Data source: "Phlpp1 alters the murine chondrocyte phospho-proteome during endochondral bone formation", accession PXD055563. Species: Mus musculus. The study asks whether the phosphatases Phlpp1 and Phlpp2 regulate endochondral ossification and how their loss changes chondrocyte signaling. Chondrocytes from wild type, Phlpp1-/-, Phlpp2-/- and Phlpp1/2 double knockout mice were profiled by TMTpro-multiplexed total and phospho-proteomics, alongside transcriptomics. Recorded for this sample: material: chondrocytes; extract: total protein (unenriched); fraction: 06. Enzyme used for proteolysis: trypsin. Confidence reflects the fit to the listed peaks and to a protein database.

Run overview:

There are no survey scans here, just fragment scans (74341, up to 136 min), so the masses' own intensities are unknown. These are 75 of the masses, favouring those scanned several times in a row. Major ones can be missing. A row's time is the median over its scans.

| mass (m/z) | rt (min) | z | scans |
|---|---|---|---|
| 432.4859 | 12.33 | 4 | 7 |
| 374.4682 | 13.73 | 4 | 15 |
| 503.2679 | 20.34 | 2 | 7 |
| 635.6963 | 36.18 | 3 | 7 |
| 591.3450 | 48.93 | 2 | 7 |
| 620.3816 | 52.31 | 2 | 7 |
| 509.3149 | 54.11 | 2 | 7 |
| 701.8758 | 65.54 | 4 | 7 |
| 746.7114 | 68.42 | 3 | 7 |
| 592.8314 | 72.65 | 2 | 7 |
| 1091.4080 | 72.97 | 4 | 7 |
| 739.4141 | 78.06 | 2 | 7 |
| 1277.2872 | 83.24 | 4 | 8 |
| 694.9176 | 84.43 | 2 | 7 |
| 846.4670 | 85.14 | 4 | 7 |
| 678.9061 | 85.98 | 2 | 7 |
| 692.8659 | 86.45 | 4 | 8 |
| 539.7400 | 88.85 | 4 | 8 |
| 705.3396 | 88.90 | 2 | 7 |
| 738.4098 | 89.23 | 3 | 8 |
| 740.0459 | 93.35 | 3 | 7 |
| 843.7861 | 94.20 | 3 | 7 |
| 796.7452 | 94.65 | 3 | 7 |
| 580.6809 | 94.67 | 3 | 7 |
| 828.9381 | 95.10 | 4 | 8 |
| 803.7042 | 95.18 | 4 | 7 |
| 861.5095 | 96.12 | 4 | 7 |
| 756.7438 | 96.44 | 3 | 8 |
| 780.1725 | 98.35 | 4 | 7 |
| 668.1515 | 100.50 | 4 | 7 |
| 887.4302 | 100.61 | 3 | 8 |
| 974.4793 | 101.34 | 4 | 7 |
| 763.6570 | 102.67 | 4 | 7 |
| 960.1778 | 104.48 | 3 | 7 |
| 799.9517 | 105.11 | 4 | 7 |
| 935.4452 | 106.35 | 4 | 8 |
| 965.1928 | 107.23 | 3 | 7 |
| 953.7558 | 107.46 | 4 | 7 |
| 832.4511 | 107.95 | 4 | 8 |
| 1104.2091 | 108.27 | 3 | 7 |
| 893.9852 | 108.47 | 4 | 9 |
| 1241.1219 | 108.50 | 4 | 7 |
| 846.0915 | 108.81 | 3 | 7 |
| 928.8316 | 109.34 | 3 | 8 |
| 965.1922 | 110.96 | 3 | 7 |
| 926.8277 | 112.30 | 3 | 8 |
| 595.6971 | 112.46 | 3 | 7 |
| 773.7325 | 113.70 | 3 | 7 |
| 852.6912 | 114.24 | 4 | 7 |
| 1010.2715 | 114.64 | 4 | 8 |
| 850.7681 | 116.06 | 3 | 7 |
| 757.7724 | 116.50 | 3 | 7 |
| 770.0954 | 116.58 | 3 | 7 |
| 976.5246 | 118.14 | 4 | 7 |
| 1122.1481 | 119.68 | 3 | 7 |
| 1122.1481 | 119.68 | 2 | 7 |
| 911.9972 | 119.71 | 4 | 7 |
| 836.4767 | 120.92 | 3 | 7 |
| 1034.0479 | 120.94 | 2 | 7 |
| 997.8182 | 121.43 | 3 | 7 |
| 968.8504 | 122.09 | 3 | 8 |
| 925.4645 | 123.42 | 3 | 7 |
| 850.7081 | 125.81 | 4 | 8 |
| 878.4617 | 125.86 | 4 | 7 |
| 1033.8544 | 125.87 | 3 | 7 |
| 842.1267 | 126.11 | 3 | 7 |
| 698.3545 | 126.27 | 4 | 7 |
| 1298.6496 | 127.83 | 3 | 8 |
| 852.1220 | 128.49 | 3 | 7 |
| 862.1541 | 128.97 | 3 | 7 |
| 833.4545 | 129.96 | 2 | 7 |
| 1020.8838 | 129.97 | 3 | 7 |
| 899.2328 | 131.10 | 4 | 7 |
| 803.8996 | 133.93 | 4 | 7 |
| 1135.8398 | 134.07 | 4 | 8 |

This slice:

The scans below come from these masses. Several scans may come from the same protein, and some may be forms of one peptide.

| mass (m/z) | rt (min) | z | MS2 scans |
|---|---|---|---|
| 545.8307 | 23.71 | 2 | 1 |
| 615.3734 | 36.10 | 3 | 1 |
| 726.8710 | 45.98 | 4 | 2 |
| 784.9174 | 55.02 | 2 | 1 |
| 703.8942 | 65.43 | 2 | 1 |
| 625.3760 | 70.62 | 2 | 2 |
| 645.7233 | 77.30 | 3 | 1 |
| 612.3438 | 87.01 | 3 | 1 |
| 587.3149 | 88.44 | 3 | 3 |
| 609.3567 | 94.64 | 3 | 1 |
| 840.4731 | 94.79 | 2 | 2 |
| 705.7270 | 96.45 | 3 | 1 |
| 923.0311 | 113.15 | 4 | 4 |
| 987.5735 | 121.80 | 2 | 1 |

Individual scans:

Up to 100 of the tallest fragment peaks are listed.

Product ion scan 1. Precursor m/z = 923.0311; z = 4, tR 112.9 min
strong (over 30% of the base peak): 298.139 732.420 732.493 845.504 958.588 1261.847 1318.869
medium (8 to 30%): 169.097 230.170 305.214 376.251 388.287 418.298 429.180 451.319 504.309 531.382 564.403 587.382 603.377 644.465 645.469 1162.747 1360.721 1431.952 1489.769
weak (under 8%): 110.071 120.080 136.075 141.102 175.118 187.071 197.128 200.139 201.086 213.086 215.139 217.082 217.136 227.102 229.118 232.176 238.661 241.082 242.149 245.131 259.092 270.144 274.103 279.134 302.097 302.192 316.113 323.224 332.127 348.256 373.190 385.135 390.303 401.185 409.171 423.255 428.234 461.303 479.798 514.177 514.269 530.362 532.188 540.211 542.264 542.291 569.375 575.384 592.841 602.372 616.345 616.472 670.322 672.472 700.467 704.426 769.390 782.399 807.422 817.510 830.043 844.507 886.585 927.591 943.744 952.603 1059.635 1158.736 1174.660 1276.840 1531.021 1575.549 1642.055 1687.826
Candidate sequences:
1. [TMTpro]-AQVEIITDGEEPAEMIQVLGPK[TMTpro]PALK[TMTpro] (0.99)
Annotation:
451.319: y1
564.403: y2
732.493: y4
1261.847: y6
1318.869: y7
1431.952: y8
1531.021: y9
830.043: y10++
886.585: y11++
376.251: b1
504.309: b2
603.377: b3
732.420: b4
845.504: b5
958.588: b6
1059.635: b7
1174.660: b8
1360.721: b10
1489.769: b11
1642.055: y10-NH3
348.256: a1
575.384: a3
704.426: a4
817.510: a5
141.102: int PA-CO
169.097: int PA
187.071: int GE
197.128: int IT-H2O
201.086: int AE
215.139: int IT
217.082: int TD
217.136: int MI-CO
227.102: int EP
229.118: int VE
241.082: int EE-H2O
242.149: int IQ
245.131: int MI
259.092: int EE
274.103: int TDG
298.139: int EPA
302.097: int DGE
316.113: int GEE
332.127: int AEM
373.190: int MIQ
429.180: int PAEM
530.362: int PK[TMTpro]
542.264: int PAEMI
587.382: int GPK[TMTpro]
670.322: int PAEMIQ
700.467: int LGPK[TMTpro]
305.214: cleaved tag

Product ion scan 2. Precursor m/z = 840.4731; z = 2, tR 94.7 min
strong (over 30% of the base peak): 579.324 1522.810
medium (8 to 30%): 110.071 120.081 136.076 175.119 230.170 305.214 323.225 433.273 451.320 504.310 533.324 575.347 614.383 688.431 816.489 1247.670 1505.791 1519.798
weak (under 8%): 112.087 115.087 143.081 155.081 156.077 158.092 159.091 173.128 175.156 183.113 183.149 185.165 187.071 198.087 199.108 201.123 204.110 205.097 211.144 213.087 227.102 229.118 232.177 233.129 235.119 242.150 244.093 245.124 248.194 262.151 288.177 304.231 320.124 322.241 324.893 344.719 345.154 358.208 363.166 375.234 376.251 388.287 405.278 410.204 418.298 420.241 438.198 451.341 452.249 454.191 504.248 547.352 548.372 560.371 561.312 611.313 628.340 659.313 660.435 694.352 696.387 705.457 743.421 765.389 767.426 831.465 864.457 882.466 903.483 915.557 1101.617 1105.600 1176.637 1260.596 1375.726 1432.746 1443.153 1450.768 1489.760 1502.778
Candidate sequences:
1. [TMTpro]-QAALQVADGFISR (0.99)
Annotation:
175.119: y1
262.151: y2
375.234: y3
579.324: y5
694.352: y6
765.389: y7
864.457: y8
1105.600: y10
1176.637: y11
1247.670: y12
433.273: b1
504.310: b2
575.347: b3
688.431: b4
816.489: b5
915.557: b6
1101.617: b8
158.092: y1-NH3
245.124: y2-NH3
358.208: y3-NH3
561.312: y5-H2O
405.278: a1
547.352: a3
660.435: a4
831.465: parent-H2O++
115.087: int AA-CO
143.081: int AA
173.128: int IS-CO
183.113: int IS-H2O
187.071: int AD
201.123: int IS
205.097: int GF
242.150: int LQ
244.093: int ADG
320.124: int DGF
112.087: imm R-NH3
120.081: imm F
305.214: cleaved tag

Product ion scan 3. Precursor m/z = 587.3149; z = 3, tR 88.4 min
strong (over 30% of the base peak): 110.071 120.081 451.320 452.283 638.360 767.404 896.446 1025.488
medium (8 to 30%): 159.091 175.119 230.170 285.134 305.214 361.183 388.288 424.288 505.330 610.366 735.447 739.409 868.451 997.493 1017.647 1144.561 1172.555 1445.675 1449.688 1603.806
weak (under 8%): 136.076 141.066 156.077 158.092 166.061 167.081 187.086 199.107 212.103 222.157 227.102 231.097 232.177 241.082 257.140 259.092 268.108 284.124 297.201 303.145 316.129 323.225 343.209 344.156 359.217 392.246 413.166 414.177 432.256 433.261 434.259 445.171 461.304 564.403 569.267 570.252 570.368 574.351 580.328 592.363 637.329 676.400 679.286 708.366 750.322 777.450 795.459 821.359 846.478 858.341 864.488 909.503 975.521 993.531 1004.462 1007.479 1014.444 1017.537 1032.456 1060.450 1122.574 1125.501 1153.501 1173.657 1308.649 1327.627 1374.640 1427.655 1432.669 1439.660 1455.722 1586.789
Candidate sequences:
1. [TMTpro]-FWEEEFHK[TMTpro] (0.99)
Annotation:
451.320: y1
735.447: y3
864.488: y4
993.531: y5
1122.574: y6
1308.649: y7
452.283: b1
638.360: b2
767.404: b3
896.446: b4
1025.488: b5
1172.555: b6
570.368: y2-H2O
846.478: y4-H2O
975.521: y5-H2O
1007.479: b5-H2O
424.288: a1
610.366: a2
739.409: a3
868.451: a4
997.493: a5
1144.561: a6
231.097: int EE-CO
241.082: int EE-H2O
257.140: int FH-CO
259.092: int EE
285.134: int FH
316.129: int WE
414.177: int EFH
445.171: int WEE
110.071: imm H
120.081: imm F
159.091: imm W
305.214: cleaved tag

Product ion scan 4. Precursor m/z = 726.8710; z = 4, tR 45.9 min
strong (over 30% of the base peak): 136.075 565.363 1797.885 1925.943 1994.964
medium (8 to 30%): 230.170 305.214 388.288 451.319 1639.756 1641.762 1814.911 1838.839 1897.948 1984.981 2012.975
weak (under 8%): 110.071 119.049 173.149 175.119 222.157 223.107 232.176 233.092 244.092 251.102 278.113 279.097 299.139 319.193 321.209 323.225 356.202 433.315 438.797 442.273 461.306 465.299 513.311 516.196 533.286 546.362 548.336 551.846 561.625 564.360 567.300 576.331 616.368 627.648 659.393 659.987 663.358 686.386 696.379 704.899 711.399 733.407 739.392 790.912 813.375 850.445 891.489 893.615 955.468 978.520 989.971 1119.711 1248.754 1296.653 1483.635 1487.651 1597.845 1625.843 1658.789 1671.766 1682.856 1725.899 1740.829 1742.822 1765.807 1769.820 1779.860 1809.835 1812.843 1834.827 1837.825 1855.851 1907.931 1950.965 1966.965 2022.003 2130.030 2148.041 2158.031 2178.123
Candidate sequences:
1. [TMTpro]-RK[TMTpro]PEEC[Carbamidomethyl]GC[Carbamidomethyl]GDQSYYNK[TMTpro] picked at isotope +1 (0.99)
Annotation:
451.319: y1
565.363: y2
891.489: y4
978.520: y5
893.615: b2
1119.711: b4
1248.754: b5
704.899: b6++
733.407: b7++
1625.843: b8
1682.856: b9
561.625: b9+++
1797.885: b10
1925.943: b11
2012.975: b12
548.336: y2-NH3
711.399: y3-NH3
356.202: y3-NH3++
438.797: b2-NH3++
551.846: b4-NH3++
616.368: b5-NH3++
696.379: b6-NH3++
1779.860: b10-H2O
1907.931: b11-H2O
1994.964: b12-H2O
2158.031: b13-H2O
1597.845: a8
1897.948: a11
1984.981: a12
223.107: int SY-CO
233.092: int SY-H2O
244.092: int DQ
251.102: int SY
278.113: int YN
136.075: imm Y
305.214: cleaved tag

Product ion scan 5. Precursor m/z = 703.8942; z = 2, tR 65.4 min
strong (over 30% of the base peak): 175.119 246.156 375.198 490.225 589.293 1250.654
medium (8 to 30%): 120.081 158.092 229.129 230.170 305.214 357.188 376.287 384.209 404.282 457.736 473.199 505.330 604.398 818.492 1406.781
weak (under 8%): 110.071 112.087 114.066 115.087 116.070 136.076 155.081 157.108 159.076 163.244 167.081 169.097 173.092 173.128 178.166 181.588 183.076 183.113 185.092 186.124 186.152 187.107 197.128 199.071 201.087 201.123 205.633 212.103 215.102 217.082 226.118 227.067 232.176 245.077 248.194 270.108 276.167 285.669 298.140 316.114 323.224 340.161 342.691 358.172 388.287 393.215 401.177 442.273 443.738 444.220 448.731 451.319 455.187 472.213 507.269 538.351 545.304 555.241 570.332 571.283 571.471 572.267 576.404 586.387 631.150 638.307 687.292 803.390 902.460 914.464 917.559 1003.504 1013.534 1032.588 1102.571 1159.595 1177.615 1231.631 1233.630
Candidate sequences:
1. [TMTpro]-VTVVDVN[Deamidated]EAR (0.99)
Annotation:
175.119: y1
246.156: y2
375.198: y3
490.225: y4
589.293: y5
803.390: y7
902.460: y8
1003.504: y9
404.282: b1
505.330: b2
604.398: b3
818.492: b5
917.559: b6
1032.588: b7
157.108: y1-H2O
158.092: y1-NH3
229.129: y2-NH3
357.188: y3-H2O
358.172: y3-NH3
472.213: y4-H2O
473.199: y4-NH3
571.283: y5-H2O
572.267: y5-NH3
687.292: y6-NH3
586.387: b3-H2O
376.287: a1
576.404: a3
1406.781: parent
173.092: int EA-CO
173.128: int TV-CO
183.076: int EA-H2O
183.113: int TV-H2O
187.107: int VD-CO
201.087: int EA
201.123: int TV
215.102: int VD
217.082: int N[Deamidated]E-CO
227.067: int N[Deamidated]E-H2O
245.077: int N[Deamidated]E
316.114: int N[Deamidated]EA
112.087: imm R-NH3
305.214: cleaved tag

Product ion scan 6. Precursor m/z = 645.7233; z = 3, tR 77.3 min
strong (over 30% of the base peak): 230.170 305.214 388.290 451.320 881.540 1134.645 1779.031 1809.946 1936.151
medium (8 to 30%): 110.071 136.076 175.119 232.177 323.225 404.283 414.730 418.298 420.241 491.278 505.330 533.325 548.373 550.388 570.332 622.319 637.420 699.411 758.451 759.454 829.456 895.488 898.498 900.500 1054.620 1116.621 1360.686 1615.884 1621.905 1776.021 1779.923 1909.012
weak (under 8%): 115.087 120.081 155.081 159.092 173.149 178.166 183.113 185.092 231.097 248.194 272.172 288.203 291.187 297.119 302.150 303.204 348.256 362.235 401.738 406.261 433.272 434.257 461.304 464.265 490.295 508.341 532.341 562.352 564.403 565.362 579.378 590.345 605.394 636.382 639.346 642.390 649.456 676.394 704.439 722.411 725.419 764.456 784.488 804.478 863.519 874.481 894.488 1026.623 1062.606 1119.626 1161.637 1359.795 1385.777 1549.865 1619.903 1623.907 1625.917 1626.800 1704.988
Candidate sequences:
1. [TMTpro]-DAMK[TMTpro]PFSVK[TMTpro] (0.99)
Annotation:
451.320: y1
550.388: y2
637.420: y3
784.488: y4
881.540: y5
420.241: b1
491.278: b2
622.319: b3
1054.620: b4
1385.777: b7
1134.645: b5-NH3
1026.623: a4
120.081: imm F
305.214: cleaved tag

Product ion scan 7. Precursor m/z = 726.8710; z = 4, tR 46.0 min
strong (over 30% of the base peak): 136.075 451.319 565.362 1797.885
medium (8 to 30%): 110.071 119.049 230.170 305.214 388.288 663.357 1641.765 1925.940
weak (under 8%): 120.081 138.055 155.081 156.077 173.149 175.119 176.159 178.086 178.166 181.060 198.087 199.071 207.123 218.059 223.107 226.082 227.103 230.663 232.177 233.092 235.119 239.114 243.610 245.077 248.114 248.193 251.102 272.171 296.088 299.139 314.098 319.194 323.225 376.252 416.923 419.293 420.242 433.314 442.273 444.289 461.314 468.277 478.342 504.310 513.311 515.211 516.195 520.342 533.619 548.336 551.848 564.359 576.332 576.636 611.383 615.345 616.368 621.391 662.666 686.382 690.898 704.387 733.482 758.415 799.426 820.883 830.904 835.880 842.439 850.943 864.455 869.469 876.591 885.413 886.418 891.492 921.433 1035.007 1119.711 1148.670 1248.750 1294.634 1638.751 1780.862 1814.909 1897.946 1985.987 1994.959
Candidate sequences:
1. [TMTpro]-RK[TMTpro]PEEC[Carbamidomethyl]GC[Carbamidomethyl]GDQSYYNK[TMTpro] picked at isotope +1 (0.99)
Annotation:
451.319: y1
565.362: y2
891.492: y4
461.314: b1
1119.711: b4
1248.750: b5
416.923: b5+++
1797.885: b10
1925.940: b11
548.336: y2-NH3
876.591: b2-NH3
551.848: b4-NH3++
616.368: b5-NH3++
1780.862: b10-NH3
1994.959: b12-H2O
1897.946: a11
218.059: int C[Carbamidomethyl]G
223.107: int SY-CO
227.103: int PE
233.092: int SY-H2O
251.102: int SY
136.075: imm Y
305.214: cleaved tag

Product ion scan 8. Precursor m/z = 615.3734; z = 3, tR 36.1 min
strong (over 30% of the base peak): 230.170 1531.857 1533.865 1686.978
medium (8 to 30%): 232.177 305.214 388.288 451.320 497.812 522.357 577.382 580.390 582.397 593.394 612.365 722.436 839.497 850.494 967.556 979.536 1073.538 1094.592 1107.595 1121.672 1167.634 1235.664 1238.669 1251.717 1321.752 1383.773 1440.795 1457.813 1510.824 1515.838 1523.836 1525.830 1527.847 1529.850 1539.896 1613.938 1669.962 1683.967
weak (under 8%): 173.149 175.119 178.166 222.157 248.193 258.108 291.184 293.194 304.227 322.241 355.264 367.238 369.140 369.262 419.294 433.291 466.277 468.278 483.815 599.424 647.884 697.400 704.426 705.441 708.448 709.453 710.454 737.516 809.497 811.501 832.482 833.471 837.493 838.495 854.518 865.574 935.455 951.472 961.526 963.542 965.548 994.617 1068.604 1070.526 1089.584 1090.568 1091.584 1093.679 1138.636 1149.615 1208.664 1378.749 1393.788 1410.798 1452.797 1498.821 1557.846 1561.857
Candidate sequences:
1. [TMTpro]-K[TMTpro]QEQEAAK[TMTpro] (0.99)
Annotation:
451.320: y1
522.357: y2
593.394: y3
722.436: y4
850.494: y5
979.536: y6
1107.595: y7
737.516: b1
369.262: b1++
865.574: b2
433.291: b2++
994.617: b3
497.812: b3++
1251.717: b5
1393.788: b7
697.400: b7++
704.426: y4-H2O
832.482: y5-H2O
833.471: y5-NH3
961.526: y6-H2O
1089.584: y7-H2O
1090.568: y7-NH3
305.214: cleaved tag

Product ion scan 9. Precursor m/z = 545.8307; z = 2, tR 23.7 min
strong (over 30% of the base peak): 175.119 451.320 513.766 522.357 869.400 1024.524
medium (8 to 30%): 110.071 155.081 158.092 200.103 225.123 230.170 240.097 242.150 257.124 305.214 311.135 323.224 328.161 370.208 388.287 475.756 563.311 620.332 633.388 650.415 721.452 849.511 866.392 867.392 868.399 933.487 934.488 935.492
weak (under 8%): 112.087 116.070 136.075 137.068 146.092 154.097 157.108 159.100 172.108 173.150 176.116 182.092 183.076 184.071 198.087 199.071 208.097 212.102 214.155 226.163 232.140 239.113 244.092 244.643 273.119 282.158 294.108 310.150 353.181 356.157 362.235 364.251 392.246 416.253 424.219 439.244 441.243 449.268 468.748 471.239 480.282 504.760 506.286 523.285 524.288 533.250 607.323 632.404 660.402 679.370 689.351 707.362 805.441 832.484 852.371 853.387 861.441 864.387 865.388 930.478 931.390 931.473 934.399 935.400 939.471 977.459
Candidate sequences:
1. IQQAQAK[TMTpro] (0.98)
Annotation:
451.320: y1
522.357: y2
650.415: y3
721.452: y4
849.511: y5
242.150: b2
370.208: b3
441.243: b4
632.404: y3-H2O
633.388: y3-NH3
832.484: y5-NH3
225.123: b2-NH3
353.181: b3-NH3
424.219: b4-NH3
214.155: a2
328.161: int QQA
305.214: cleaved tag

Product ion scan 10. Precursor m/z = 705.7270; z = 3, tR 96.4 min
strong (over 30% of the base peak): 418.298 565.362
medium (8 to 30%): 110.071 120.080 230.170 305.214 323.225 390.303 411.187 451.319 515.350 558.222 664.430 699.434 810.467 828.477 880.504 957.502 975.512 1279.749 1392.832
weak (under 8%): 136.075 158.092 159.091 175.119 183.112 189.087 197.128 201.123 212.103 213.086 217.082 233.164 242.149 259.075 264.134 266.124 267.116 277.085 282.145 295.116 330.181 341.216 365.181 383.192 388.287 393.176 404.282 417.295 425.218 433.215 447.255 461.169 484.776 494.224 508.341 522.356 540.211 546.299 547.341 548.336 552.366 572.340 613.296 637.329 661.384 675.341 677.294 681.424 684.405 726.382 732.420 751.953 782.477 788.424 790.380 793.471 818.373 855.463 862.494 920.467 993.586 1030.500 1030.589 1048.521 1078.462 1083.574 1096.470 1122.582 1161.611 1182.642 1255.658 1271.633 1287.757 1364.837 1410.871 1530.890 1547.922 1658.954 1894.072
Candidate sequences:
1. [TMTpro]-IPPSEM[Oxidation]FLSEVNK[TMTpro] (0.99)
Annotation:
451.319: y1
565.362: y2
664.430: y3
793.471: y4
880.504: y5
993.586: y6
418.298: b1
515.350: b2
699.434: b4
828.477: b5
975.512: b6
1122.582: b7
548.336: y2-NH3
862.494: y5-H2O
681.424: b4-H2O
810.467: b5-H2O
957.502: b6-H2O
390.303: a1
183.112: int LS-H2O
189.087: int SE-CO
201.123: int LS
217.082: int SE
259.075: int EM[Oxidation]-H2O
264.134: int PPS-H2O
277.085: int EM[Oxidation]
282.145: int PPS
411.187: int PPSE
461.169: int PSEM[Oxidation]
558.222: int PPSEM[Oxidation]
120.080: imm F
305.214: cleaved tag

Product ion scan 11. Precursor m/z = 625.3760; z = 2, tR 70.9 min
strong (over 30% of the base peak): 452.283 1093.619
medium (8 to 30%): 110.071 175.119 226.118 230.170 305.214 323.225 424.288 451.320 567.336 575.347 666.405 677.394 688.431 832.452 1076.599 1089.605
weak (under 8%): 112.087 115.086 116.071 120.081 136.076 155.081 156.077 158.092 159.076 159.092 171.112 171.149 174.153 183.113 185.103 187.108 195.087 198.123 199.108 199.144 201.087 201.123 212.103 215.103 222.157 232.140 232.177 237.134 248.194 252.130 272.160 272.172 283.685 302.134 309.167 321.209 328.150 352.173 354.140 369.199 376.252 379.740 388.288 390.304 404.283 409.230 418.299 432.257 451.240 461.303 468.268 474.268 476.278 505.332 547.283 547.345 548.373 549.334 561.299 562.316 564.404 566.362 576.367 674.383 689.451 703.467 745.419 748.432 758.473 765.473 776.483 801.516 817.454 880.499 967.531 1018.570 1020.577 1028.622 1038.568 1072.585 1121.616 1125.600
Candidate sequences:
1. [TMTpro]-ISAISVAER (0.90)
Annotation:
175.119: y1
474.268: y4
561.299: y5
674.383: y6
745.419: y7
832.452: y8
418.299: b1
505.332: b2
576.367: b3
689.451: b4
776.483: b5
158.092: y1-NH3
758.473: b5-H2O
390.304: a1
548.373: a3
112.087: imm R-NH3
305.214: cleaved tag
Probably co-isolated: [TMTpro]-FPQASASDVVVVHGR/3 at m/z 625.01, with y2 232.140, y3 369.199, y4 468.268, b2 549.334, y5 567.336, y6 666.405, b3 677.394, b4 748.432, y7 765.473, y8 880.499, y9 967.531, y10 1038.568, y11 1125.600

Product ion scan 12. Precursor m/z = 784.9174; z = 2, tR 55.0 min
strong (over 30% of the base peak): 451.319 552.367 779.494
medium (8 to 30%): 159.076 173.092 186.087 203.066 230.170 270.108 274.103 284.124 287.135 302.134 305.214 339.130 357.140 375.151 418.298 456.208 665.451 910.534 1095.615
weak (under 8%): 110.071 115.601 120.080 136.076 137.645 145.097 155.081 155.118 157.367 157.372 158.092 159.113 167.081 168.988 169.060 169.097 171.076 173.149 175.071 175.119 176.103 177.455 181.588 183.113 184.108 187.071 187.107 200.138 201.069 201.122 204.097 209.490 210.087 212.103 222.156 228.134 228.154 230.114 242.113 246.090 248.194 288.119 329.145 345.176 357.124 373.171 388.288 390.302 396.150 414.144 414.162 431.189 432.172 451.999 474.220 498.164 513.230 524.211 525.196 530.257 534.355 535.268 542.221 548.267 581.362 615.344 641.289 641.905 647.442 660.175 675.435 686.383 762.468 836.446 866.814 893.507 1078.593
Candidate sequences:
1. VSDATGQMNLTK[TMTpro] (0.99)
Annotation:
451.319: y1
552.367: y2
665.451: y3
779.494: y4
910.534: y5
1095.615: y7
187.107: b2
302.134: b3
373.171: b4
474.220: b5
534.355: y2-H2O
647.442: y3-H2O
762.468: y4-NH3
893.507: y5-NH3
1078.593: y7-NH3
169.097: b2-H2O
284.124: b3-H2O
456.208: b5-H2O
513.230: b6-H2O
641.289: b7-H2O
159.113: a2
345.176: a4
145.097: int AT-CO
155.081: int AT-H2O
158.092: int GQ-CO
159.076: int TG
173.092: int AT
175.071: int SD-CO
186.087: int GQ
187.071: int DA
200.138: int NL-CO
203.066: int SD
212.103: int ATG-H2O
228.134: int NL
230.114: int ATG
246.090: int MN
270.108: int DAT-H2O
274.103: int SDA
287.135: int TGQ
288.119: int DAT
375.151: int SDAT
305.214: cleaved tag

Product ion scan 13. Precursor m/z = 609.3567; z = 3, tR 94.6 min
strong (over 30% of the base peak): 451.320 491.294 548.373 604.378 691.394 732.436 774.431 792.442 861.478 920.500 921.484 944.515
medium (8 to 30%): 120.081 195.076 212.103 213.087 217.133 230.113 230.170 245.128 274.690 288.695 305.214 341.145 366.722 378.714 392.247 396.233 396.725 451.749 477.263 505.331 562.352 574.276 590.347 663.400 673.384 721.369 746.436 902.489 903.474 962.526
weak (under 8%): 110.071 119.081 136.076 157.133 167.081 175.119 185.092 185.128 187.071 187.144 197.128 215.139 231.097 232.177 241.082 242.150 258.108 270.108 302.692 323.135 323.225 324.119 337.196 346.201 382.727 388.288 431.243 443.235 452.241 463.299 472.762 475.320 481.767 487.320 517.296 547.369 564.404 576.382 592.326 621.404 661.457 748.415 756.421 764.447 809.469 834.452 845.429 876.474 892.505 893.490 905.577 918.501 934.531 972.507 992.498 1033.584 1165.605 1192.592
Candidate sequences:
1. [TMTpro]-GDLTTEPFLPK[TMTpro] (0.99)
Annotation:
451.320: y1
548.373: y2
274.690: y2++
661.457: y3
905.577: y5
477.263: b2
590.347: b3
691.394: b4
792.442: b5
921.484: b6
1165.605: b8
673.384: b4-H2O
774.431: b5-H2O
903.474: b6-H2O
562.352: a3
663.400: a4
764.447: a5
893.490: a6
120.081: imm F
305.214: cleaved tag

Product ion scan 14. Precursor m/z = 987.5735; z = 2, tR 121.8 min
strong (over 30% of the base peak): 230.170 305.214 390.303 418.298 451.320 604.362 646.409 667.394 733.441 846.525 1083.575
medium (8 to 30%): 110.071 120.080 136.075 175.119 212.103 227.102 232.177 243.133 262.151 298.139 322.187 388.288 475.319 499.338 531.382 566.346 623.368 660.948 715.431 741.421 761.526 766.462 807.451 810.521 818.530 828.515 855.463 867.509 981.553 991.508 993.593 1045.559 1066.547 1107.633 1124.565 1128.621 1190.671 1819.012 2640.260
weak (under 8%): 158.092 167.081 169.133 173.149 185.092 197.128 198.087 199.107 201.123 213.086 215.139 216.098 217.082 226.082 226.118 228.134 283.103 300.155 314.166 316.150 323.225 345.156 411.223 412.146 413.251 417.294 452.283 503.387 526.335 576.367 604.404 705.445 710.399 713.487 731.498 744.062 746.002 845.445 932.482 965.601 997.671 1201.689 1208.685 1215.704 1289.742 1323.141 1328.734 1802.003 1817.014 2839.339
Candidate sequences:
1. [TMTpro]-IIDSLFNTVTDK[TMTpro] (0.99)
Annotation:
451.320: y1
566.346: y2
667.394: y3
766.462: y4
867.509: y5
981.553: y6
1128.621: y7
1328.734: y9
418.298: b1
531.382: b2
646.409: b3
733.441: b4
846.525: b5
993.593: b6
1107.633: b7
1208.685: b8
715.431: b4-H2O
828.515: b5-H2O
1190.671: b8-H2O
1289.742: b9-H2O
390.303: a1
503.387: a2
705.445: a4
818.530: a5
965.601: a6
198.087: int NT-H2O
201.123: int SL
216.098: int NT
217.082: int TD
298.139: int IDS-H2O
316.150: int IDS
120.080: imm F
305.214: cleaved tag

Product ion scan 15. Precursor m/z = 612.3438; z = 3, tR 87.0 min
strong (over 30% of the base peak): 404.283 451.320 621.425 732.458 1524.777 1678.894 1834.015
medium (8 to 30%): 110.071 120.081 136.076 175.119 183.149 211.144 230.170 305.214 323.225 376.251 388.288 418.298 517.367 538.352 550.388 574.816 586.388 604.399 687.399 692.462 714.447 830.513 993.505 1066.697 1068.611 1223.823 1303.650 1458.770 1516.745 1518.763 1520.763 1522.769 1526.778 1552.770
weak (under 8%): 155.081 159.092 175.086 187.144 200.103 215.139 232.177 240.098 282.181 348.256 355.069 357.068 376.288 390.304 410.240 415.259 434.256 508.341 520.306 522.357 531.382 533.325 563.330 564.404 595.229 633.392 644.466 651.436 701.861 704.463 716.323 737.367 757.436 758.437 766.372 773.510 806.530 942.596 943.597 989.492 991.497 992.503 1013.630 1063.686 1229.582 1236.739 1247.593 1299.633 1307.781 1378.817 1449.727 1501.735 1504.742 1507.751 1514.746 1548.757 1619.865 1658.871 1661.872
Candidate sequences: unknown

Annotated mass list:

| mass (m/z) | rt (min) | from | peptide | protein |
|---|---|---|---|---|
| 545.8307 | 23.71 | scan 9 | IQQAQAK[TMTpro] | Dph1 |
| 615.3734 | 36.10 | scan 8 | [TMTpro]-K[TMTpro]QEQEAAK[TMTpro] | Cars1 |
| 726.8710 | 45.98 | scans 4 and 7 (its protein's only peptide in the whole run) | [TMTpro]-RK[TMTpro]PEEC[Carbamidomethyl]GC[Carbamidomethyl]GDQSYYNK[TMTpro] picked at isotope +1 | Sulf1 (rests on one peptide) |
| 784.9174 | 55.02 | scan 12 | VSDATGQMNLTK[TMTpro] | Capg |
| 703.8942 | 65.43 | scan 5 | [TMTpro]-VTVVDVN[Deamidated]EAR | Ugdh |
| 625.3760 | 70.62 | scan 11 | [TMTpro]-ISAISVAER | Dhx36 (or a close relative) |
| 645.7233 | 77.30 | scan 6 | [TMTpro]-DAMK[TMTpro]PFSVK[TMTpro] | Cars1 |
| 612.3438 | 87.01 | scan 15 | unknown | - |
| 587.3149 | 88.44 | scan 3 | [TMTpro]-FWEEEFHK[TMTpro] | Cars1 |
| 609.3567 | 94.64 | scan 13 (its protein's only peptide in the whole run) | [TMTpro]-GDLTTEPFLPK[TMTpro] | Slc35a2 (rests on one peptide) |
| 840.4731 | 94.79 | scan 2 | [TMTpro]-QAALQVADGFISR | Capg |
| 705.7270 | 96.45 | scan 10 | [TMTpro]-IPPSEM[Oxidation]FLSEVNK[TMTpro] | Cars1 |
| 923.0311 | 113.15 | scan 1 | [TMTpro]-AQVEIITDGEEPAEMIQVLGPK[TMTpro]PALK[TMTpro] | Capg |
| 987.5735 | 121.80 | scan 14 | [TMTpro]-IIDSLFNTVTDK[TMTpro] | Ugdh |

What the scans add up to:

- Scans 1, 2 and 12: 3 peptides of Macrophage-capping protein (Capg, P24452). These scans cover residues 208-233, 258-269 and 311-323 of its 352 residues.
- Scans 3, 6, 8 and 10: 4 peptides of Cysteine--tRNA ligase, cytoplasmic (Cars1, Q9ER72). These scans cover residues 214-222, 301-308, 755-762 and 768-780 of its 831 residues.
- Scans 5 and 14: 2 peptides of UDP-glucose 6-dehydrogenase (Ugdh, O70475). These scans cover residues 32-41 and 318-329 of its 493 residues.